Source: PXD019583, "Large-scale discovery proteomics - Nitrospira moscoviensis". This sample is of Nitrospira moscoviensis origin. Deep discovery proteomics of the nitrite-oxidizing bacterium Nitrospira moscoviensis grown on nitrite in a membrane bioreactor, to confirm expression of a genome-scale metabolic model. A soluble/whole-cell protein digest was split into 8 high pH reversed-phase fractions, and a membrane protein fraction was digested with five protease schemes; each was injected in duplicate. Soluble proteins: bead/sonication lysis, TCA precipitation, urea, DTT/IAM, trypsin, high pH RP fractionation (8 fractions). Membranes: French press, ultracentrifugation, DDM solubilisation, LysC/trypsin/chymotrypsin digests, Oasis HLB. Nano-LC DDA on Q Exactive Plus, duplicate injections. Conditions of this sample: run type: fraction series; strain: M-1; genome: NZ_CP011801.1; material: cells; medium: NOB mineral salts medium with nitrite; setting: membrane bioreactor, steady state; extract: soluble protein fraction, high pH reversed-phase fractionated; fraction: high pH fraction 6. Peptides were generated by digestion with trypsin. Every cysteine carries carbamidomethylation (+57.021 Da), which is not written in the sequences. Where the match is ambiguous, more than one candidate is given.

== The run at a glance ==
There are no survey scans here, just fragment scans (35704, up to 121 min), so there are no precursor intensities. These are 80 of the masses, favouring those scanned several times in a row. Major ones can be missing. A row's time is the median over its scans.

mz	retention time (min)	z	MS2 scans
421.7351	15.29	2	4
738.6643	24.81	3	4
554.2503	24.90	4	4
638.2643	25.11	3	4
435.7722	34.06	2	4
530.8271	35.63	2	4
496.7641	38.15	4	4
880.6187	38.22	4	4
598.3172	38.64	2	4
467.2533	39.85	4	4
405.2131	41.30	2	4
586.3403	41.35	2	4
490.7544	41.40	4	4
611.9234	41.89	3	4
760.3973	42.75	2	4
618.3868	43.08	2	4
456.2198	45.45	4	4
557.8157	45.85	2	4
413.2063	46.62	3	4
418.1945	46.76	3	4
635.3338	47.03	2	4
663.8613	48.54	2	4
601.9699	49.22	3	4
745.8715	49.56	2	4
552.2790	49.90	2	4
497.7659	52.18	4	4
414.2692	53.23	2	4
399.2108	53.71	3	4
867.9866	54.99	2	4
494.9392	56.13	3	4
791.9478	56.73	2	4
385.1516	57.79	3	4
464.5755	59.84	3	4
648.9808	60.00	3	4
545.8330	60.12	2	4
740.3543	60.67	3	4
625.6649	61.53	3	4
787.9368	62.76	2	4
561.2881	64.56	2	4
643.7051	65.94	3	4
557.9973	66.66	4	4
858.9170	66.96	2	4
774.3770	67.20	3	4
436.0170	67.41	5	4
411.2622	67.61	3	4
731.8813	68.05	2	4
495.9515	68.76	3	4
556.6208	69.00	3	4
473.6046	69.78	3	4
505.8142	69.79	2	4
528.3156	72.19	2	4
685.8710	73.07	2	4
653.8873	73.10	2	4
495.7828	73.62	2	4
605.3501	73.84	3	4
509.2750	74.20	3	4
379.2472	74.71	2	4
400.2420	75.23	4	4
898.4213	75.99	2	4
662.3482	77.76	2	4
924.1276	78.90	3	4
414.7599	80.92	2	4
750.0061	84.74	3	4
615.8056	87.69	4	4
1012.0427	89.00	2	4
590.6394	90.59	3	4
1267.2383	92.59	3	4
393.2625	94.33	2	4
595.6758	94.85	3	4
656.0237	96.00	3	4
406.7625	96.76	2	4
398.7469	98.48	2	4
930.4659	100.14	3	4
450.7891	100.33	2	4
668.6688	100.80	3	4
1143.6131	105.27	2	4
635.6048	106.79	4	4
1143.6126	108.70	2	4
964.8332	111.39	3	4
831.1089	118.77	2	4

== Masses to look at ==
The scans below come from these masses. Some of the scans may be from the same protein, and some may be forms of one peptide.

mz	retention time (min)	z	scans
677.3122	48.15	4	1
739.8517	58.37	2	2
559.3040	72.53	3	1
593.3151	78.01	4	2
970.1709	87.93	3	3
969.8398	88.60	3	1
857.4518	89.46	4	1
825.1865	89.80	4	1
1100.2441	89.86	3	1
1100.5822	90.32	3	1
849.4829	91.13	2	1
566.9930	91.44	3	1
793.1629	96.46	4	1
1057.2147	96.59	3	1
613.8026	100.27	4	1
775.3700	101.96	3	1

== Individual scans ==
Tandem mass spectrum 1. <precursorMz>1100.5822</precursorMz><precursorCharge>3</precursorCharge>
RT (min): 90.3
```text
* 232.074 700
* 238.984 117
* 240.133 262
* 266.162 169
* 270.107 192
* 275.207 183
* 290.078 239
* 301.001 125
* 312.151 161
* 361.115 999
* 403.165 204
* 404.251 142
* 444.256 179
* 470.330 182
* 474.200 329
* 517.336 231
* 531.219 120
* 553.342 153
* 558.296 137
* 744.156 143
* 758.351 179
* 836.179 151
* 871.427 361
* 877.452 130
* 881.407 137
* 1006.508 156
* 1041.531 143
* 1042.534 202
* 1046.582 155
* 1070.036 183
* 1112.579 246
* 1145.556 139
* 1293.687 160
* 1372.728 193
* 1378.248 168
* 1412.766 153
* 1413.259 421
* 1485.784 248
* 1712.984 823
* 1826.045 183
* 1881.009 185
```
Peak assignments:
- 275.21: y2 +KK
- 404.25: y3 +E
- 517.34: y4 +I
- 1712.98: y16
- 1826.05: y17 +L
- 1412.77: y26 2+
- 232.07: b2 +AC
- 361.12: b3 +E
- 474.20: b4 +L
- 240.13: internal PAA
- 403.17: internal CEL
- 1413.26: y26 2+ M+1
Top candidate: ACELAGIYVDDHKLPAATTQSELLALIEKK picked at isotope +2 - 0.90

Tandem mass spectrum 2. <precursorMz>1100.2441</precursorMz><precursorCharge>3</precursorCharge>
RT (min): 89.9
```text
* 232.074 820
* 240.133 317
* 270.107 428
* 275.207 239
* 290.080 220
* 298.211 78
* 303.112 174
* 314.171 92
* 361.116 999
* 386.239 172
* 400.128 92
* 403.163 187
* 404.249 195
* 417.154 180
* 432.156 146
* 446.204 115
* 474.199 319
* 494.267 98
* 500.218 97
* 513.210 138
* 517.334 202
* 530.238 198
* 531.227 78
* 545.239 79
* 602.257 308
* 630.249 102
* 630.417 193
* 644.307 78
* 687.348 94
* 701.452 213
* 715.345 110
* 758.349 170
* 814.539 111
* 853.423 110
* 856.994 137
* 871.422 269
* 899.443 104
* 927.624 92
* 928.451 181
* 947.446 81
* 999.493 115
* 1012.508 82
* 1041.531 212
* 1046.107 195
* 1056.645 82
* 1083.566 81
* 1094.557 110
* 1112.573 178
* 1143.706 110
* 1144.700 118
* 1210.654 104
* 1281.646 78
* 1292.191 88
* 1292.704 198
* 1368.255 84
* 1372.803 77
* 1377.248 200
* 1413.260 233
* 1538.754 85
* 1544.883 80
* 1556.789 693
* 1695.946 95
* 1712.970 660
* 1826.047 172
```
Peak assignments:
- 275.21: y2 +KK
- 404.25: y3 +E
- 517.33: y4 +I
- 630.42: y5 +L
- 701.45: y6 +A
- 814.54: y7 +L
- 927.62: y8 +L
- 1143.71: y10 +SE
- 1372.80: y12 +TQ
- 1544.88: y14 +AT
- 1712.97: y16 +PA
- 856.99: y16 2+
- 1826.05: y17 +L
- 1046.11: y19 2+ +HK
- 1210.65: y22 2+ +VDD
- 1292.19: y23 2+ +Y
- 1377.25: y25 2+ +GI
- 232.07: b2 +AC
- 361.12: b3 +E
- 474.20: b4 +L
- 545.24: b5 +A
- 602.26: b6 +G
- 715.35: b7 +I
- 386.24: y3-H2O
- 1695.95: y16-NH3
- 1368.26: y25-H2O 2+
- 446.20: a4
- 687.35: a7
- 240.13: internal PAA
- 290.08: internal CE
- 298.21: internal LLA
- 314.17: internal ELA
- 403.16: internal CEL
- 494.27: internal DHKL
- 1144.70: y10 M+1
Top candidate: ACELAGIYVDDHKLPAATTQSELLALIEKK picked at isotope +1 - 0.99

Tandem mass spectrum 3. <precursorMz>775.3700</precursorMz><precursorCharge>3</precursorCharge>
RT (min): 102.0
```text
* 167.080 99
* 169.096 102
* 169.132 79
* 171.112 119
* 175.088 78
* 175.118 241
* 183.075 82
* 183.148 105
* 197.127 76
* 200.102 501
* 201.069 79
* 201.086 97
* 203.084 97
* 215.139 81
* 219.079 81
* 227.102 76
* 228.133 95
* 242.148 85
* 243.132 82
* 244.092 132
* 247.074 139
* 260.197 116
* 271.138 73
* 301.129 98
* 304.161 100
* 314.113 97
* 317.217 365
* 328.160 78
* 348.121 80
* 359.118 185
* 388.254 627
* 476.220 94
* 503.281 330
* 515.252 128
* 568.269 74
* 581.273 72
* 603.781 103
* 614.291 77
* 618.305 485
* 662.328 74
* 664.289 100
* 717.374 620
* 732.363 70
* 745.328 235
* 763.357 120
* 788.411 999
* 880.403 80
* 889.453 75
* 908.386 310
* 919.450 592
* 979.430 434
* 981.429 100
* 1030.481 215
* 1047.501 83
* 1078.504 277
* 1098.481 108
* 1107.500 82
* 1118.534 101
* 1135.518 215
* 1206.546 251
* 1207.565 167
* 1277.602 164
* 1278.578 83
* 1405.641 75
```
Peak assignments:
- 260.20: y2 +LK
- 317.22: y3 +G
- 388.25: y4 +A
- 503.28: y5 +D
- 618.31: y6 +D
- 717.37: y7 +V
- 788.41: y8 +A
- 919.45: y9 +M
- 1047.50: y10 +Q
- 1118.53: y11 +A
- 247.07: b2 +MD
- 348.12: b3 +T
- 745.33: b6 +FIH
- 908.39: b7 +Y
- 979.43: b8 +A
- 1078.50: b9 +V
- 1135.52: b10 +G
- 568.27: b10 2+
- 1206.55: b11 +A
- 603.78: b11 2+
- 1277.60: b12 +A
- 1405.64: b13 +Q
- 1030.48: y10-NH3
- 515.25: y10-H2O 2+
- 219.08: a2
- 880.40: a7
- 171.11: internal AV
- 175.09: internal MA-CO
- 200.10: internal AQ
- 203.08: internal MA
- 228.13: internal AVG
- 242.15: internal AGL
- 244.09: internal DAG
- 271.14: internal AAQ
- 301.13: internal HY
- 328.16: internal GAAQ
- 359.12: internal DDAG
Top candidate: MDTFIHYAVGAAQMAVDDAGLK - 0.99

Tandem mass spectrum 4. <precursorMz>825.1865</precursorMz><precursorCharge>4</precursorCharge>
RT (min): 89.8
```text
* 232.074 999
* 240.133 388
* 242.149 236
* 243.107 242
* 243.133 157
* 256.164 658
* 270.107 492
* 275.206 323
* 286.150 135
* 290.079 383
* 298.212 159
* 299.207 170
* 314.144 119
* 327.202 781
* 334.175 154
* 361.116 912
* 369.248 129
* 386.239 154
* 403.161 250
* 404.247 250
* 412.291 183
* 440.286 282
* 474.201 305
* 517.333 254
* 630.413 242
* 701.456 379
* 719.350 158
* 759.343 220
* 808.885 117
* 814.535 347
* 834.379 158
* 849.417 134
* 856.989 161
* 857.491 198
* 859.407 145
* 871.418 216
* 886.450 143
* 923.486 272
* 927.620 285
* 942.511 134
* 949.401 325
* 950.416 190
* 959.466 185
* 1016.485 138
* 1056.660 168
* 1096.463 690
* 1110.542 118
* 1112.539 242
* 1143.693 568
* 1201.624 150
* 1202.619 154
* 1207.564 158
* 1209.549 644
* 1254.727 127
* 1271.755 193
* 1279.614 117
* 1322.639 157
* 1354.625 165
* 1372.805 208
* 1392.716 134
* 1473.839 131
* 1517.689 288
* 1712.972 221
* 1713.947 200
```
Peak assignments:
- 275.21: y2 +KK
- 404.25: y3 +E
- 517.33: y4 +I
- 630.41: y5 +L
- 701.46: y6 +A
- 814.54: y7 +L
- 927.62: y8 +L
- 1056.66: y9 +E
- 1143.69: y10 +S
- 1271.76: y11 +Q
- 1372.81: y12 +T
- 1473.84: y13 +T
- 1712.97: y16 +PAA
- 856.99: y16 2+
- 232.07: b2 +AC
- 361.12: b3 +E
- 474.20: b4 +L
- 386.24: y3-H2O
- 1254.73: y11-NH3
- 959.47: b9-H2O
- 1112.54: b21-H2O 2+
- 240.13: internal PAA
- 242.15: internal LAG
- 298.21: internal LLA
- 334.18: internal GIY
- 403.16: internal CEL
- 857.49: y16 2+ M+1
Top candidate: ACELAGIYVDDHKLPAATTQSELLALIEKK - 0.99
Probably co-isolated: AGGGAMNSLTVYFDDKTNMDQLK [z=3] - b4 243.11, b5 314.14, b9 759.34, y10 1207.56, y11 1354.63, y12 1517.69

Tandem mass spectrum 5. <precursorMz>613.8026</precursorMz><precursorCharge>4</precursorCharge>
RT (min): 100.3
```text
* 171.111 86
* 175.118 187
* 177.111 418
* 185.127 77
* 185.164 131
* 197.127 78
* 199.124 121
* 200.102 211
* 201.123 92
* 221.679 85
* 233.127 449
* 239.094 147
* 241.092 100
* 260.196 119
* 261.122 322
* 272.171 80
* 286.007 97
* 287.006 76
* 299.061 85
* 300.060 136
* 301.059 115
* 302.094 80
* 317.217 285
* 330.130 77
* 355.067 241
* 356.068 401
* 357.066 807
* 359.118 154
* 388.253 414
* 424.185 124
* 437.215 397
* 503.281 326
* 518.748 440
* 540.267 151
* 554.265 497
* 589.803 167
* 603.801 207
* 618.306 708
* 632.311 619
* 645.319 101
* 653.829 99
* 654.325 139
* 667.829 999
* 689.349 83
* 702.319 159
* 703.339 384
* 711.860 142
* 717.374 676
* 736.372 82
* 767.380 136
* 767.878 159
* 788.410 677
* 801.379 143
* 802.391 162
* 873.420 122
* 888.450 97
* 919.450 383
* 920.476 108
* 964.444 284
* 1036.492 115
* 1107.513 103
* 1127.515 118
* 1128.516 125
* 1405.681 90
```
Relative to scan 3, the neutral mass is about 128.09 Da heavier. Recurring here: scan 3's y2, y3, y4, y5, y6, y7, y8 and y9. Shifted by that mass, divided by the ion's charge: scan 3's b6 to 873.42 (b7 here), b7 to 1036.49 (b8 here), b8 to 1107.51 (b9 here), b10 2+ to 632.31 (b11 2+ here), b11 2+ to 667.83 (b12 2+ here).
Peak assignments:
- 260.20: y2 +LK
- 317.22: y3 +G
- 388.25: y4 +A
- 503.28: y5 +D
- 618.31: y6 +D
- 717.37: y7 +V
- 788.41: y8 +A
- 919.45: y9 +M
- 736.37: b6
- 873.42: b7 +H
- 437.22: b7 2+
- 1036.49: b8 +Y
- 518.75: b8 2+
- 1107.51: b9 +A
- 554.27: b9 2+
- 603.80: b10 2+ +V
- 632.31: b11 2+ +G
- 667.83: b12 2+ +A
- 1405.68: b13 +A
- 703.34: b13 2+
- 767.38: b14 2+ +Q
- 171.11: internal AV
- 200.10: internal AQ
- 302.09: internal DDA
- 330.13: internal VDD
- 359.12: internal DDAG
- 767.88: b14 2+ M+1
Top candidate: KMDTFIHYAVGAAQMAVDDAGLK - 0.99

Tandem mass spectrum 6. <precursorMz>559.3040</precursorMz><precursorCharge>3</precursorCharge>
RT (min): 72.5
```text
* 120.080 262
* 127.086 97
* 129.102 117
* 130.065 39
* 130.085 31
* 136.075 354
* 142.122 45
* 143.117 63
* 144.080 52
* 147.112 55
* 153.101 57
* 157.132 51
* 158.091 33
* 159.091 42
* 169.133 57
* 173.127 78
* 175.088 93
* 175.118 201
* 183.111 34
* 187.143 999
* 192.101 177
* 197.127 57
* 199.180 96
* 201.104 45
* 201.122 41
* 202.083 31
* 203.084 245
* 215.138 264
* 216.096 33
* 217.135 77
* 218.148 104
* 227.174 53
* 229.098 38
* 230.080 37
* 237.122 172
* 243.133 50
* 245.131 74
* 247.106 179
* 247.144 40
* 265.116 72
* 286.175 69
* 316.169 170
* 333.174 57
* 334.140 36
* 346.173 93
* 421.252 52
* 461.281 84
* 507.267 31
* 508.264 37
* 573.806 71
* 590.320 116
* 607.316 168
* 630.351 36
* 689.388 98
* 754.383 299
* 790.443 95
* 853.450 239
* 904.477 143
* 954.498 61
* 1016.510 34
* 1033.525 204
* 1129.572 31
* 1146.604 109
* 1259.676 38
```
Peak assignments:
- 175.12: y1 +R
- 461.28: y4 +SAK
- 590.32: y5 +E
- 689.39: y6 +V
- 790.44: y7 +T
- 904.48: y8 +N
- 1033.53: y9 +E
- 1146.60: y10 +L
- 573.81: y10 2+
- 1259.68: y11 +L
- 630.35: y11 2+
- 215.14: b2 +TI
- 286.18: b3 +A
- 158.09: y1-NH3
- 1016.51: y9-NH3
- 508.26: y9-H2O 2+
- 1129.57: y10-NH3
- 197.13: b2-H2O
- 187.14: a2
- 316.17: internal IAM
Top candidate: TIAMLLENTVESAKR - 0.99

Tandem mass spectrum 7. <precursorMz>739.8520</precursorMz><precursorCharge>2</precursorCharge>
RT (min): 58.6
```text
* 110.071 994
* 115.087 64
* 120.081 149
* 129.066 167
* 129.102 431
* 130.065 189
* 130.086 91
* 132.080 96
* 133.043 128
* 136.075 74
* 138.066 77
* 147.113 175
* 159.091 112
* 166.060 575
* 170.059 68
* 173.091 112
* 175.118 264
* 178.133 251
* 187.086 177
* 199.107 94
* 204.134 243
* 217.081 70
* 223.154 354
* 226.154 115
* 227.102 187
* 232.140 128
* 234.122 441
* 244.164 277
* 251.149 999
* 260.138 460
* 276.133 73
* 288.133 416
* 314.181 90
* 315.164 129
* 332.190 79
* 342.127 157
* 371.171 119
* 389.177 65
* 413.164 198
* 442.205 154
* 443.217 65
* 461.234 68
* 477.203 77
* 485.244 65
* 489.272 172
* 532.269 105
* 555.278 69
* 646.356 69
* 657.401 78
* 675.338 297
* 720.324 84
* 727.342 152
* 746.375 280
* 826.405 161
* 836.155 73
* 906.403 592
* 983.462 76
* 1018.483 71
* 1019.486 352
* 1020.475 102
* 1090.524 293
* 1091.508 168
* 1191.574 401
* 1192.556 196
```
Peak assignments:
- 175.12: y1 +R
- 232.14: y2 +G
- 489.27: y5 +SGI
- 675.34: y7 +GE
- 746.38: y8 +A
- 906.40: y9 +C
- 1019.49: y10 +L
- 1090.52: y11 +A
- 1191.57: y12 +T
- 288.13: b2 +TW
- 389.18: b3 +T
- 371.17: b3-H2O
- 442.21: b4-H2O
- 260.14: a2
- 315.16: internal SGIG
- 133.04: Imm-C(cam)
- 159.09: Imm-W
Top candidate: TWTALCAGESGIGR - 0.99

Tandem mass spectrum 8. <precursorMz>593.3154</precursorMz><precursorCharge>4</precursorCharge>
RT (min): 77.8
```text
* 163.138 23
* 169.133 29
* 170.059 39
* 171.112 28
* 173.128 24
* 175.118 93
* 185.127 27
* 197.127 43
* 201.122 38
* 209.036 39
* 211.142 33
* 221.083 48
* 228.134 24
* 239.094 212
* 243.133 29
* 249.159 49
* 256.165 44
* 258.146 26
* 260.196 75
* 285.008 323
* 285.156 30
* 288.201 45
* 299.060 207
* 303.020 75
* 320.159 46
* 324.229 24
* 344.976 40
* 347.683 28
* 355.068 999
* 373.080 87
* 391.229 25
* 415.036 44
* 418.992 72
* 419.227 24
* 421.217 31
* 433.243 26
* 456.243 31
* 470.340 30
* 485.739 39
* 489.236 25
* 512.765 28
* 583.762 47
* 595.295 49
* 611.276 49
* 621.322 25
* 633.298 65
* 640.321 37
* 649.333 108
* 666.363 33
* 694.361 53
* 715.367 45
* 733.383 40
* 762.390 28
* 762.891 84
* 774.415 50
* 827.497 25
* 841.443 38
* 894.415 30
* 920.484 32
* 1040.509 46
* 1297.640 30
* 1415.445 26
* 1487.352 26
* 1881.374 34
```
Peak assignments:
- 260.20: y2 +LK
- 774.42: y6
- 456.24: y7 2+ +H
- 1040.51: y8 +E
- 1297.64: y11 +GSI
- 649.33: y11 2+
- 762.89: y14 2+ +GGL
- 256.17: b3 +VGV
- 419.23: b4 +Y
- 733.38: b8
- 640.32: y11-H2O 2+
- 715.37: b8-H2O
Top candidate: VGVYIGSGIGGLGSIEHYHDVLK - 0.90

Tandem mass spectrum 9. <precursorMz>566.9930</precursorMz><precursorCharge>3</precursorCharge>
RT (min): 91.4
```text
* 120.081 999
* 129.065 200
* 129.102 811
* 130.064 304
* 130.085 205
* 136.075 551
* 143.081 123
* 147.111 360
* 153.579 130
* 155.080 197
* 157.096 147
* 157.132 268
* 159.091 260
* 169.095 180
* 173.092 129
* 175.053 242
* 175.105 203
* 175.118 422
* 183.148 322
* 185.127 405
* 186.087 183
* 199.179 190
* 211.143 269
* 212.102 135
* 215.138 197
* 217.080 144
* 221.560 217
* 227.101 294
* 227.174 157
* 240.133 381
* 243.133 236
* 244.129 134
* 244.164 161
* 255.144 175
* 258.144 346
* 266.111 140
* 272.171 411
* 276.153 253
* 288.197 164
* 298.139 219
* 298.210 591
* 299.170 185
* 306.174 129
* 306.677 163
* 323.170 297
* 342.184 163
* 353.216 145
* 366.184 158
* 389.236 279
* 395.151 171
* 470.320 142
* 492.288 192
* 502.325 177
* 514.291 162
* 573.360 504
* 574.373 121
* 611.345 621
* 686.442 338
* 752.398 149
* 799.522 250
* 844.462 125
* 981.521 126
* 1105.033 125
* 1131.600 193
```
Peak assignments:
- 147.11: y1 +K
- 276.15: y2 +E
- 389.24: y3 +I
- 502.33: y4 +L
- 573.36: y5 +A
- 686.44: y6 +L
- 799.52: y7 +L
- 211.14: b2 +LP
- 353.22: b4 +AA
- 129.10: y1-H2O
- 130.09: y1-NH3
- 258.14: y2-H2O
- 752.40: b8-H2O
- 183.15: a2
- 240.13: internal PAA
- 244.13: internal AAT
- 298.21: internal LLA
Top candidate: LPAATTQSELLALIEK picked at isotope +1 - 0.99

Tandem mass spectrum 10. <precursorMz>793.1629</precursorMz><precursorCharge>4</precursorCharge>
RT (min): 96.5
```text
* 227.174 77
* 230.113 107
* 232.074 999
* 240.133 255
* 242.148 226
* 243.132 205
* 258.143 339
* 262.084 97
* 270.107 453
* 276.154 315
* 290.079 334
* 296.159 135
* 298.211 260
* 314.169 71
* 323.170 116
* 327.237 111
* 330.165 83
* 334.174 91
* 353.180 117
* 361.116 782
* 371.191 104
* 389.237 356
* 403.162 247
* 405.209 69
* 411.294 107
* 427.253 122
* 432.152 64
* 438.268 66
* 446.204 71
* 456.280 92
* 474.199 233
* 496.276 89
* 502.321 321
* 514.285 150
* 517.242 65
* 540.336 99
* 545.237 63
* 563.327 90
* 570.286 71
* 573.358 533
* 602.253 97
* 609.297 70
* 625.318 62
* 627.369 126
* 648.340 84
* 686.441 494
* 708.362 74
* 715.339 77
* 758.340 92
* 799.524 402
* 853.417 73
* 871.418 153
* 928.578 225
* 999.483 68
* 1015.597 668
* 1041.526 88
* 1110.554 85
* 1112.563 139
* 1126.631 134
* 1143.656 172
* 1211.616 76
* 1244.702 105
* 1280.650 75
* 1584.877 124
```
Against scan 4, the neutral mass is about 128.09 Da lighter. Shared peaks include scan 4's b2, b3 and b4. Moved by the same mass: scan 4's y3 to 276.15 (y2 here), y4 to 389.24 (y3 here), y5 to 502.32 (y4 here), y6 to 573.36 (y5 here), y7 to 686.44 (y6 here).
Peak assignments:
- 276.15: y2 +EK
- 389.24: y3 +I
- 502.32: y4 +L
- 573.36: y5 +A
- 686.44: y6 +L
- 799.52: y7 +L
- 1015.60: y9 +SE
- 1143.66: y10 +Q
- 1244.70: y11 +T
- 1584.88: y15
- 232.07: b2 +AC
- 361.12: b3 +E
- 474.20: b4 +L
- 545.24: b5 +A
- 602.25: b6 +G
- 715.34: b7 +I
- 258.14: y2-H2O
- 1126.63: y10-NH3
- 563.33: y10-H2O 2+
- 446.20: a4
- 517.24: a5
- 227.17: internal LL
- 230.11: internal TQ
- 240.13: internal PAA
- 242.15: internal LAG
- 243.13: internal EL
- 262.08: internal CE-CO
- 290.08: internal CE
- 296.16: internal ELA-H2O
- 298.21: internal LLA
- 314.17: internal ELA
- 330.17: internal SEL
- 334.17: internal GIY
- 371.19: internal ELAG
- 403.16: internal CEL
- 405.21: internal AGIY
- 411.29: internal LLAL
- 427.25: internal ELLA
- 570.29: internal PAATTQ
Top candidate: ACELAGIYVDDHKLPAATTQSELLALIEK - 0.99

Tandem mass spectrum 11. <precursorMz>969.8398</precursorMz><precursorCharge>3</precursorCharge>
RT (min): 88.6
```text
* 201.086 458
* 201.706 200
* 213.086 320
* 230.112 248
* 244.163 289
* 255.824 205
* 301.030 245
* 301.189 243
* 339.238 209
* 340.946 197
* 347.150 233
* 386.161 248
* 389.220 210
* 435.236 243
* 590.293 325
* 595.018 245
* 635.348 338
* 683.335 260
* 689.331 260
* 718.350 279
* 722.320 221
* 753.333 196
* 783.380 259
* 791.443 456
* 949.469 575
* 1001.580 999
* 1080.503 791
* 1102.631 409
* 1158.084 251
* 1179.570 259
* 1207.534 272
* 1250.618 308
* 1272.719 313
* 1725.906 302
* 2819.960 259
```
Peak assignments:
- 635.35: y7
- 791.44: y9 +GV
- 1001.58: y11 +PL
- 1102.63: y12 +T
- 1272.72: y14 +AV
- 949.47: b9
- 1080.50: b10 +M
- 1179.57: b11 +V
- 590.29: b11 2+
- 1250.62: b12 +A
- 718.35: b15 2+ +GGA
- 201.09: internal AE
Top candidate: LIQHGDADVMVAGGAEAAVTPLGVAGFAAAK - 0.90

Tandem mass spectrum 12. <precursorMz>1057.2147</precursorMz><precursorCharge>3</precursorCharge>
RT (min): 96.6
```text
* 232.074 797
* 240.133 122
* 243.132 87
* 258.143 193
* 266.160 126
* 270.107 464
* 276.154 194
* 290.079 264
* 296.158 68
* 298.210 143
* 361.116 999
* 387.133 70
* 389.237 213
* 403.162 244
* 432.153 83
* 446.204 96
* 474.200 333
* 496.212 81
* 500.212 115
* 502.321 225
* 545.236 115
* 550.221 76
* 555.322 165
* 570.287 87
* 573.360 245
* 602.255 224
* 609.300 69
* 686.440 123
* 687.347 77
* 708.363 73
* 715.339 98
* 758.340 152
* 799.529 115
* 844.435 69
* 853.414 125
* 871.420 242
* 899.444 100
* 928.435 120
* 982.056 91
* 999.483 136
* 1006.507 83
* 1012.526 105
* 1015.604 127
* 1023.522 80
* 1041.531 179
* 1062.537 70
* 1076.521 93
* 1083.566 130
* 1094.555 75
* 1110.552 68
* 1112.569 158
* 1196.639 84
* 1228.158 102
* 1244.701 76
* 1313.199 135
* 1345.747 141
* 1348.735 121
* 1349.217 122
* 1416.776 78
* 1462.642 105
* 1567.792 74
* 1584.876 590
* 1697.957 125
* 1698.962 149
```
Same neutral mass as scan 10, in a different charge state and at about the same time. Recurring here: scan 10's y3, y4, y5, y6, y7, y9, y11 and y15.
Peak assignments:
- 276.15: y2 +EK
- 389.24: y3 +I
- 502.32: y4 +L
- 573.36: y5 +A
- 686.44: y6 +L
- 799.53: y7 +L
- 1015.60: y9 +SE
- 1244.70: y11 +TQ
- 1345.75: y12 +T
- 1416.78: y13 +A
- 1584.88: y15 +PA
- 1697.96: y16 +L
- 982.06: y18 2+ +HK
- 1228.16: y22 2+
- 1313.20: y24 2+ +GI
- 232.07: b2 +AC
- 361.12: b3 +E
- 474.20: b4 +L
- 545.24: b5 +A
- 602.26: b6 +G
- 715.34: b7 +I
- 258.14: y2-H2O
- 446.20: a4
- 687.35: a7
- 240.13: internal PAA
- 243.13: internal EL
- 266.16: internal HK
- 290.08: internal CE
- 298.21: internal LLA
- 403.16: internal CEL
- 496.21: internal DDHK
- 570.29: internal PAATTQ
- 1698.96: y16 M+1
Top candidate: ACELAGIYVDDHKLPAATTQSELLALIEK - 0.99

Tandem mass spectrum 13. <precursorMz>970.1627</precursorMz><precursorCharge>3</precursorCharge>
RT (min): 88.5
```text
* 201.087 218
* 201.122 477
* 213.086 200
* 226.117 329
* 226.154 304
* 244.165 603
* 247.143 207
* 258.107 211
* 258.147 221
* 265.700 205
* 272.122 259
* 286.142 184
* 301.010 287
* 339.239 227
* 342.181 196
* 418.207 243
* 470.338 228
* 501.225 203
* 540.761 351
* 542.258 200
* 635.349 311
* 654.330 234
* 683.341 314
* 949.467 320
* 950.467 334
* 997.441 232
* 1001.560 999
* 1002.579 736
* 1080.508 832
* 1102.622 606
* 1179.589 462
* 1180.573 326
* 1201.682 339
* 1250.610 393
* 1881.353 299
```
Peak assignments:
- 635.35: y7
- 1001.56: y11
- 1102.62: y12 +T
- 1201.68: y13 +V
- 949.47: b9
- 1080.51: b10 +M
- 540.76: b10 2+
- 1179.59: b11 +V
- 1250.61: b12 +A
- 654.33: b13 2+ +G
- 201.12: y2-NH3
- 201.09: internal AE
- 258.11: internal GAE
- 272.12: internal AEA
- 950.47: b9 M+1
Top candidate: LIQHGDADVMVAGGAEAAVTPLGVAGFAAAK picked at isotope +1 - 0.70

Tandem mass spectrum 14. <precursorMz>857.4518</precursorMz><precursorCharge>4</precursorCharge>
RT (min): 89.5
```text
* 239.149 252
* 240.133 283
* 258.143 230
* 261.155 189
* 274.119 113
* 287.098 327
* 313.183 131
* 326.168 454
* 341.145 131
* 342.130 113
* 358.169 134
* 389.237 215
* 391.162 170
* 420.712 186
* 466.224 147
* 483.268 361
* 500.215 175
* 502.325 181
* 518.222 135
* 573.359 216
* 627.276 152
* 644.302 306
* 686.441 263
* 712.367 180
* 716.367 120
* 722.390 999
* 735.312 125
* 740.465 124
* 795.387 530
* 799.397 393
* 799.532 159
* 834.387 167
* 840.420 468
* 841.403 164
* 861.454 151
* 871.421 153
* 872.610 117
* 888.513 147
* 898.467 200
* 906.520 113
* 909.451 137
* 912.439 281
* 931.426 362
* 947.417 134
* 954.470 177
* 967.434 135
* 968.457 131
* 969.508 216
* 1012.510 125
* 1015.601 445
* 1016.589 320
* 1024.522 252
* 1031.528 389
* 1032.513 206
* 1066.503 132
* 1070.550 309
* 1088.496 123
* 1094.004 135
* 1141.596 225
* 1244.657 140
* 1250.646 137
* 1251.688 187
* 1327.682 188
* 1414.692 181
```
Peak assignments:
- 389.24: y3 +IEK
- 502.33: y4 +L
- 573.36: y5 +A
- 686.44: y6 +L
- 799.53: y7 +L
- 1015.60: y9 +SE
- 258.14: y2-H2O
- 239.15: b2-H2O
- 240.13: b2-NH3
- 841.40: b8-NH3
- 420.71: b8-H2O 2+
- 954.47: b9-NH3
- 1032.51: b19-NH3 2+
Top candidate: QKACELAGIYVDDHKLPAATTQSELLALIEK picked at isotope +1 - 0.60

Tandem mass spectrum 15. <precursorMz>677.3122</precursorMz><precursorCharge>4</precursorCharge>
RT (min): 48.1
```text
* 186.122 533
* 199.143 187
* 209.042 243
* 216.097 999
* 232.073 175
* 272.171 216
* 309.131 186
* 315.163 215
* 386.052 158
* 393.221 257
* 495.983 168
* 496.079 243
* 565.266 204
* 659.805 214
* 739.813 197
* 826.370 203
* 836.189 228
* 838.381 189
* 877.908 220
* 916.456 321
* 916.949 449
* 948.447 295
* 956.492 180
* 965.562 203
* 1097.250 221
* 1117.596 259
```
Peak assignments:
- 393.22: y3 +AFR
- 565.27: y5 +GD
- 838.38: y7 +CI
- 659.81: y12 2+
- 739.81: y13 2+ +C
Top candidate: IGAKGPNSCAVTACATGNHCIGDAFR picked at isotope +1 - 0.60

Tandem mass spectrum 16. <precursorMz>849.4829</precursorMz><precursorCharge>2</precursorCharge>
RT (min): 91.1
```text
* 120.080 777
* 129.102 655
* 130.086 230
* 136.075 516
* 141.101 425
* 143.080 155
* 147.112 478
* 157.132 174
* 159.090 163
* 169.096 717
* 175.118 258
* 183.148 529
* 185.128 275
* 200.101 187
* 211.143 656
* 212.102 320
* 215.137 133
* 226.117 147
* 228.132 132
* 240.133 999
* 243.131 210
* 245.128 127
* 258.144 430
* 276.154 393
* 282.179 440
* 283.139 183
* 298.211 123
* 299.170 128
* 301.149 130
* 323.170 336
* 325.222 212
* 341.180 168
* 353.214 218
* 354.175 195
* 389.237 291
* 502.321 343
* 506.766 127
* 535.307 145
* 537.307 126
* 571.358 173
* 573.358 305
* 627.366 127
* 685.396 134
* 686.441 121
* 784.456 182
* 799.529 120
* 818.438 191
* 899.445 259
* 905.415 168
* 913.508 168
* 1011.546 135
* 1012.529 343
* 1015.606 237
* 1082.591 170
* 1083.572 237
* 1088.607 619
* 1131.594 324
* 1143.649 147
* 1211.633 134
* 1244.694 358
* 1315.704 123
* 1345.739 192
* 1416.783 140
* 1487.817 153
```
Relative to scan 12, the neutral mass is about 1471.67 Da lighter. Shared peaks include that scan's y4, y5, y6, y7, y9, y11, y12 and y13.
Peak assignments:
- 147.11: y1 +K
- 276.15: y2 +E
- 389.24: y3 +I
- 502.32: y4 +L
- 573.36: y5 +A
- 686.44: y6 +L
- 799.53: y7 +L
- 1015.61: y9 +SE
- 1143.65: y10 +Q
- 1244.69: y11 +T
- 1345.74: y12 +T
- 1416.78: y13 +A
- 1487.82: y14 +A
- 211.14: b2 +LP
- 282.18: b3 +A
- 353.21: b4 +A
- 899.45: b9
- 1012.53: b10 +L
- 129.10: y1-H2O
- 130.09: y1-NH3
- 258.14: y2-H2O
- 537.31: b6-H2O
- 183.15: a2
- 325.22: a4
- 240.13: internal PAA
- 298.21: internal LLA
- 341.18: internal PAAT
Top candidate: LPAATTQSELLALIEK - 0.99

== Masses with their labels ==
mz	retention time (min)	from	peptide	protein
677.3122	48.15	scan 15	IGAKGPNSCAVTACATGNHCIGDAFR picked at isotope +1 (uncertain)	fabF, if the peptide is right
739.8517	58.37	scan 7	TWTALCAGESGIGR	fabF
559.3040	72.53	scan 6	TIAMLLENTVESAKR	folD
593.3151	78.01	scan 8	VGVYIGSGIGGLGSIEHYHDVLK	fabF
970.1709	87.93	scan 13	LIQHGDADVMVAGGAEAAVTPLGVAGFAAAK picked at isotope +1 (uncertain)	fabF, if the peptide is right
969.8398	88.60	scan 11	LIQHGDADVMVAGGAEAAVTPLGVAGFAAAK	fabF
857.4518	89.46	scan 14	QKACELAGIYVDDHKLPAATTQSELLALIEK picked at isotope +1 (uncertain)	folD, if the peptide is right
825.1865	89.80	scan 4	ACELAGIYVDDHKLPAATTQSELLALIEKK	folD
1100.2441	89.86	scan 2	ACELAGIYVDDHKLPAATTQSELLALIEKK picked at isotope +1	folD
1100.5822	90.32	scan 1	ACELAGIYVDDHKLPAATTQSELLALIEKK picked at isotope +2	folD
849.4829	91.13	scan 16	LPAATTQSELLALIEK	folD
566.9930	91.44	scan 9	LPAATTQSELLALIEK picked at isotope +1	folD
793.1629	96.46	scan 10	ACELAGIYVDDHKLPAATTQSELLALIEK	folD
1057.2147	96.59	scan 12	ACELAGIYVDDHKLPAATTQSELLALIEK	folD
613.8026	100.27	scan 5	KMDTFIHYAVGAAQMAVDDAGLK	fabF
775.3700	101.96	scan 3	MDTFIHYAVGAAQMAVDDAGLK	fabF

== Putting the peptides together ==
- Scans 1, 2, 4, 6, 9, 10, 12 and 16: 4 peptides of Bifunctional protein FolD (folD, A0A0K2G8C4). These scans cover residues 57-86 and 267-281 of its 286 residues. Scan 14 may belong here too.
- Scans 3, 5, 7, 8 and 11: 5 peptides of 3-oxoacyl-[acyl-carrier-protein] synthase 2 (fabF, A0A0K2G906). These scans cover residues 27-40, 73-95, 104-126 and 180-210 of its 416 residues. Scans 13 and 15 may belong here too.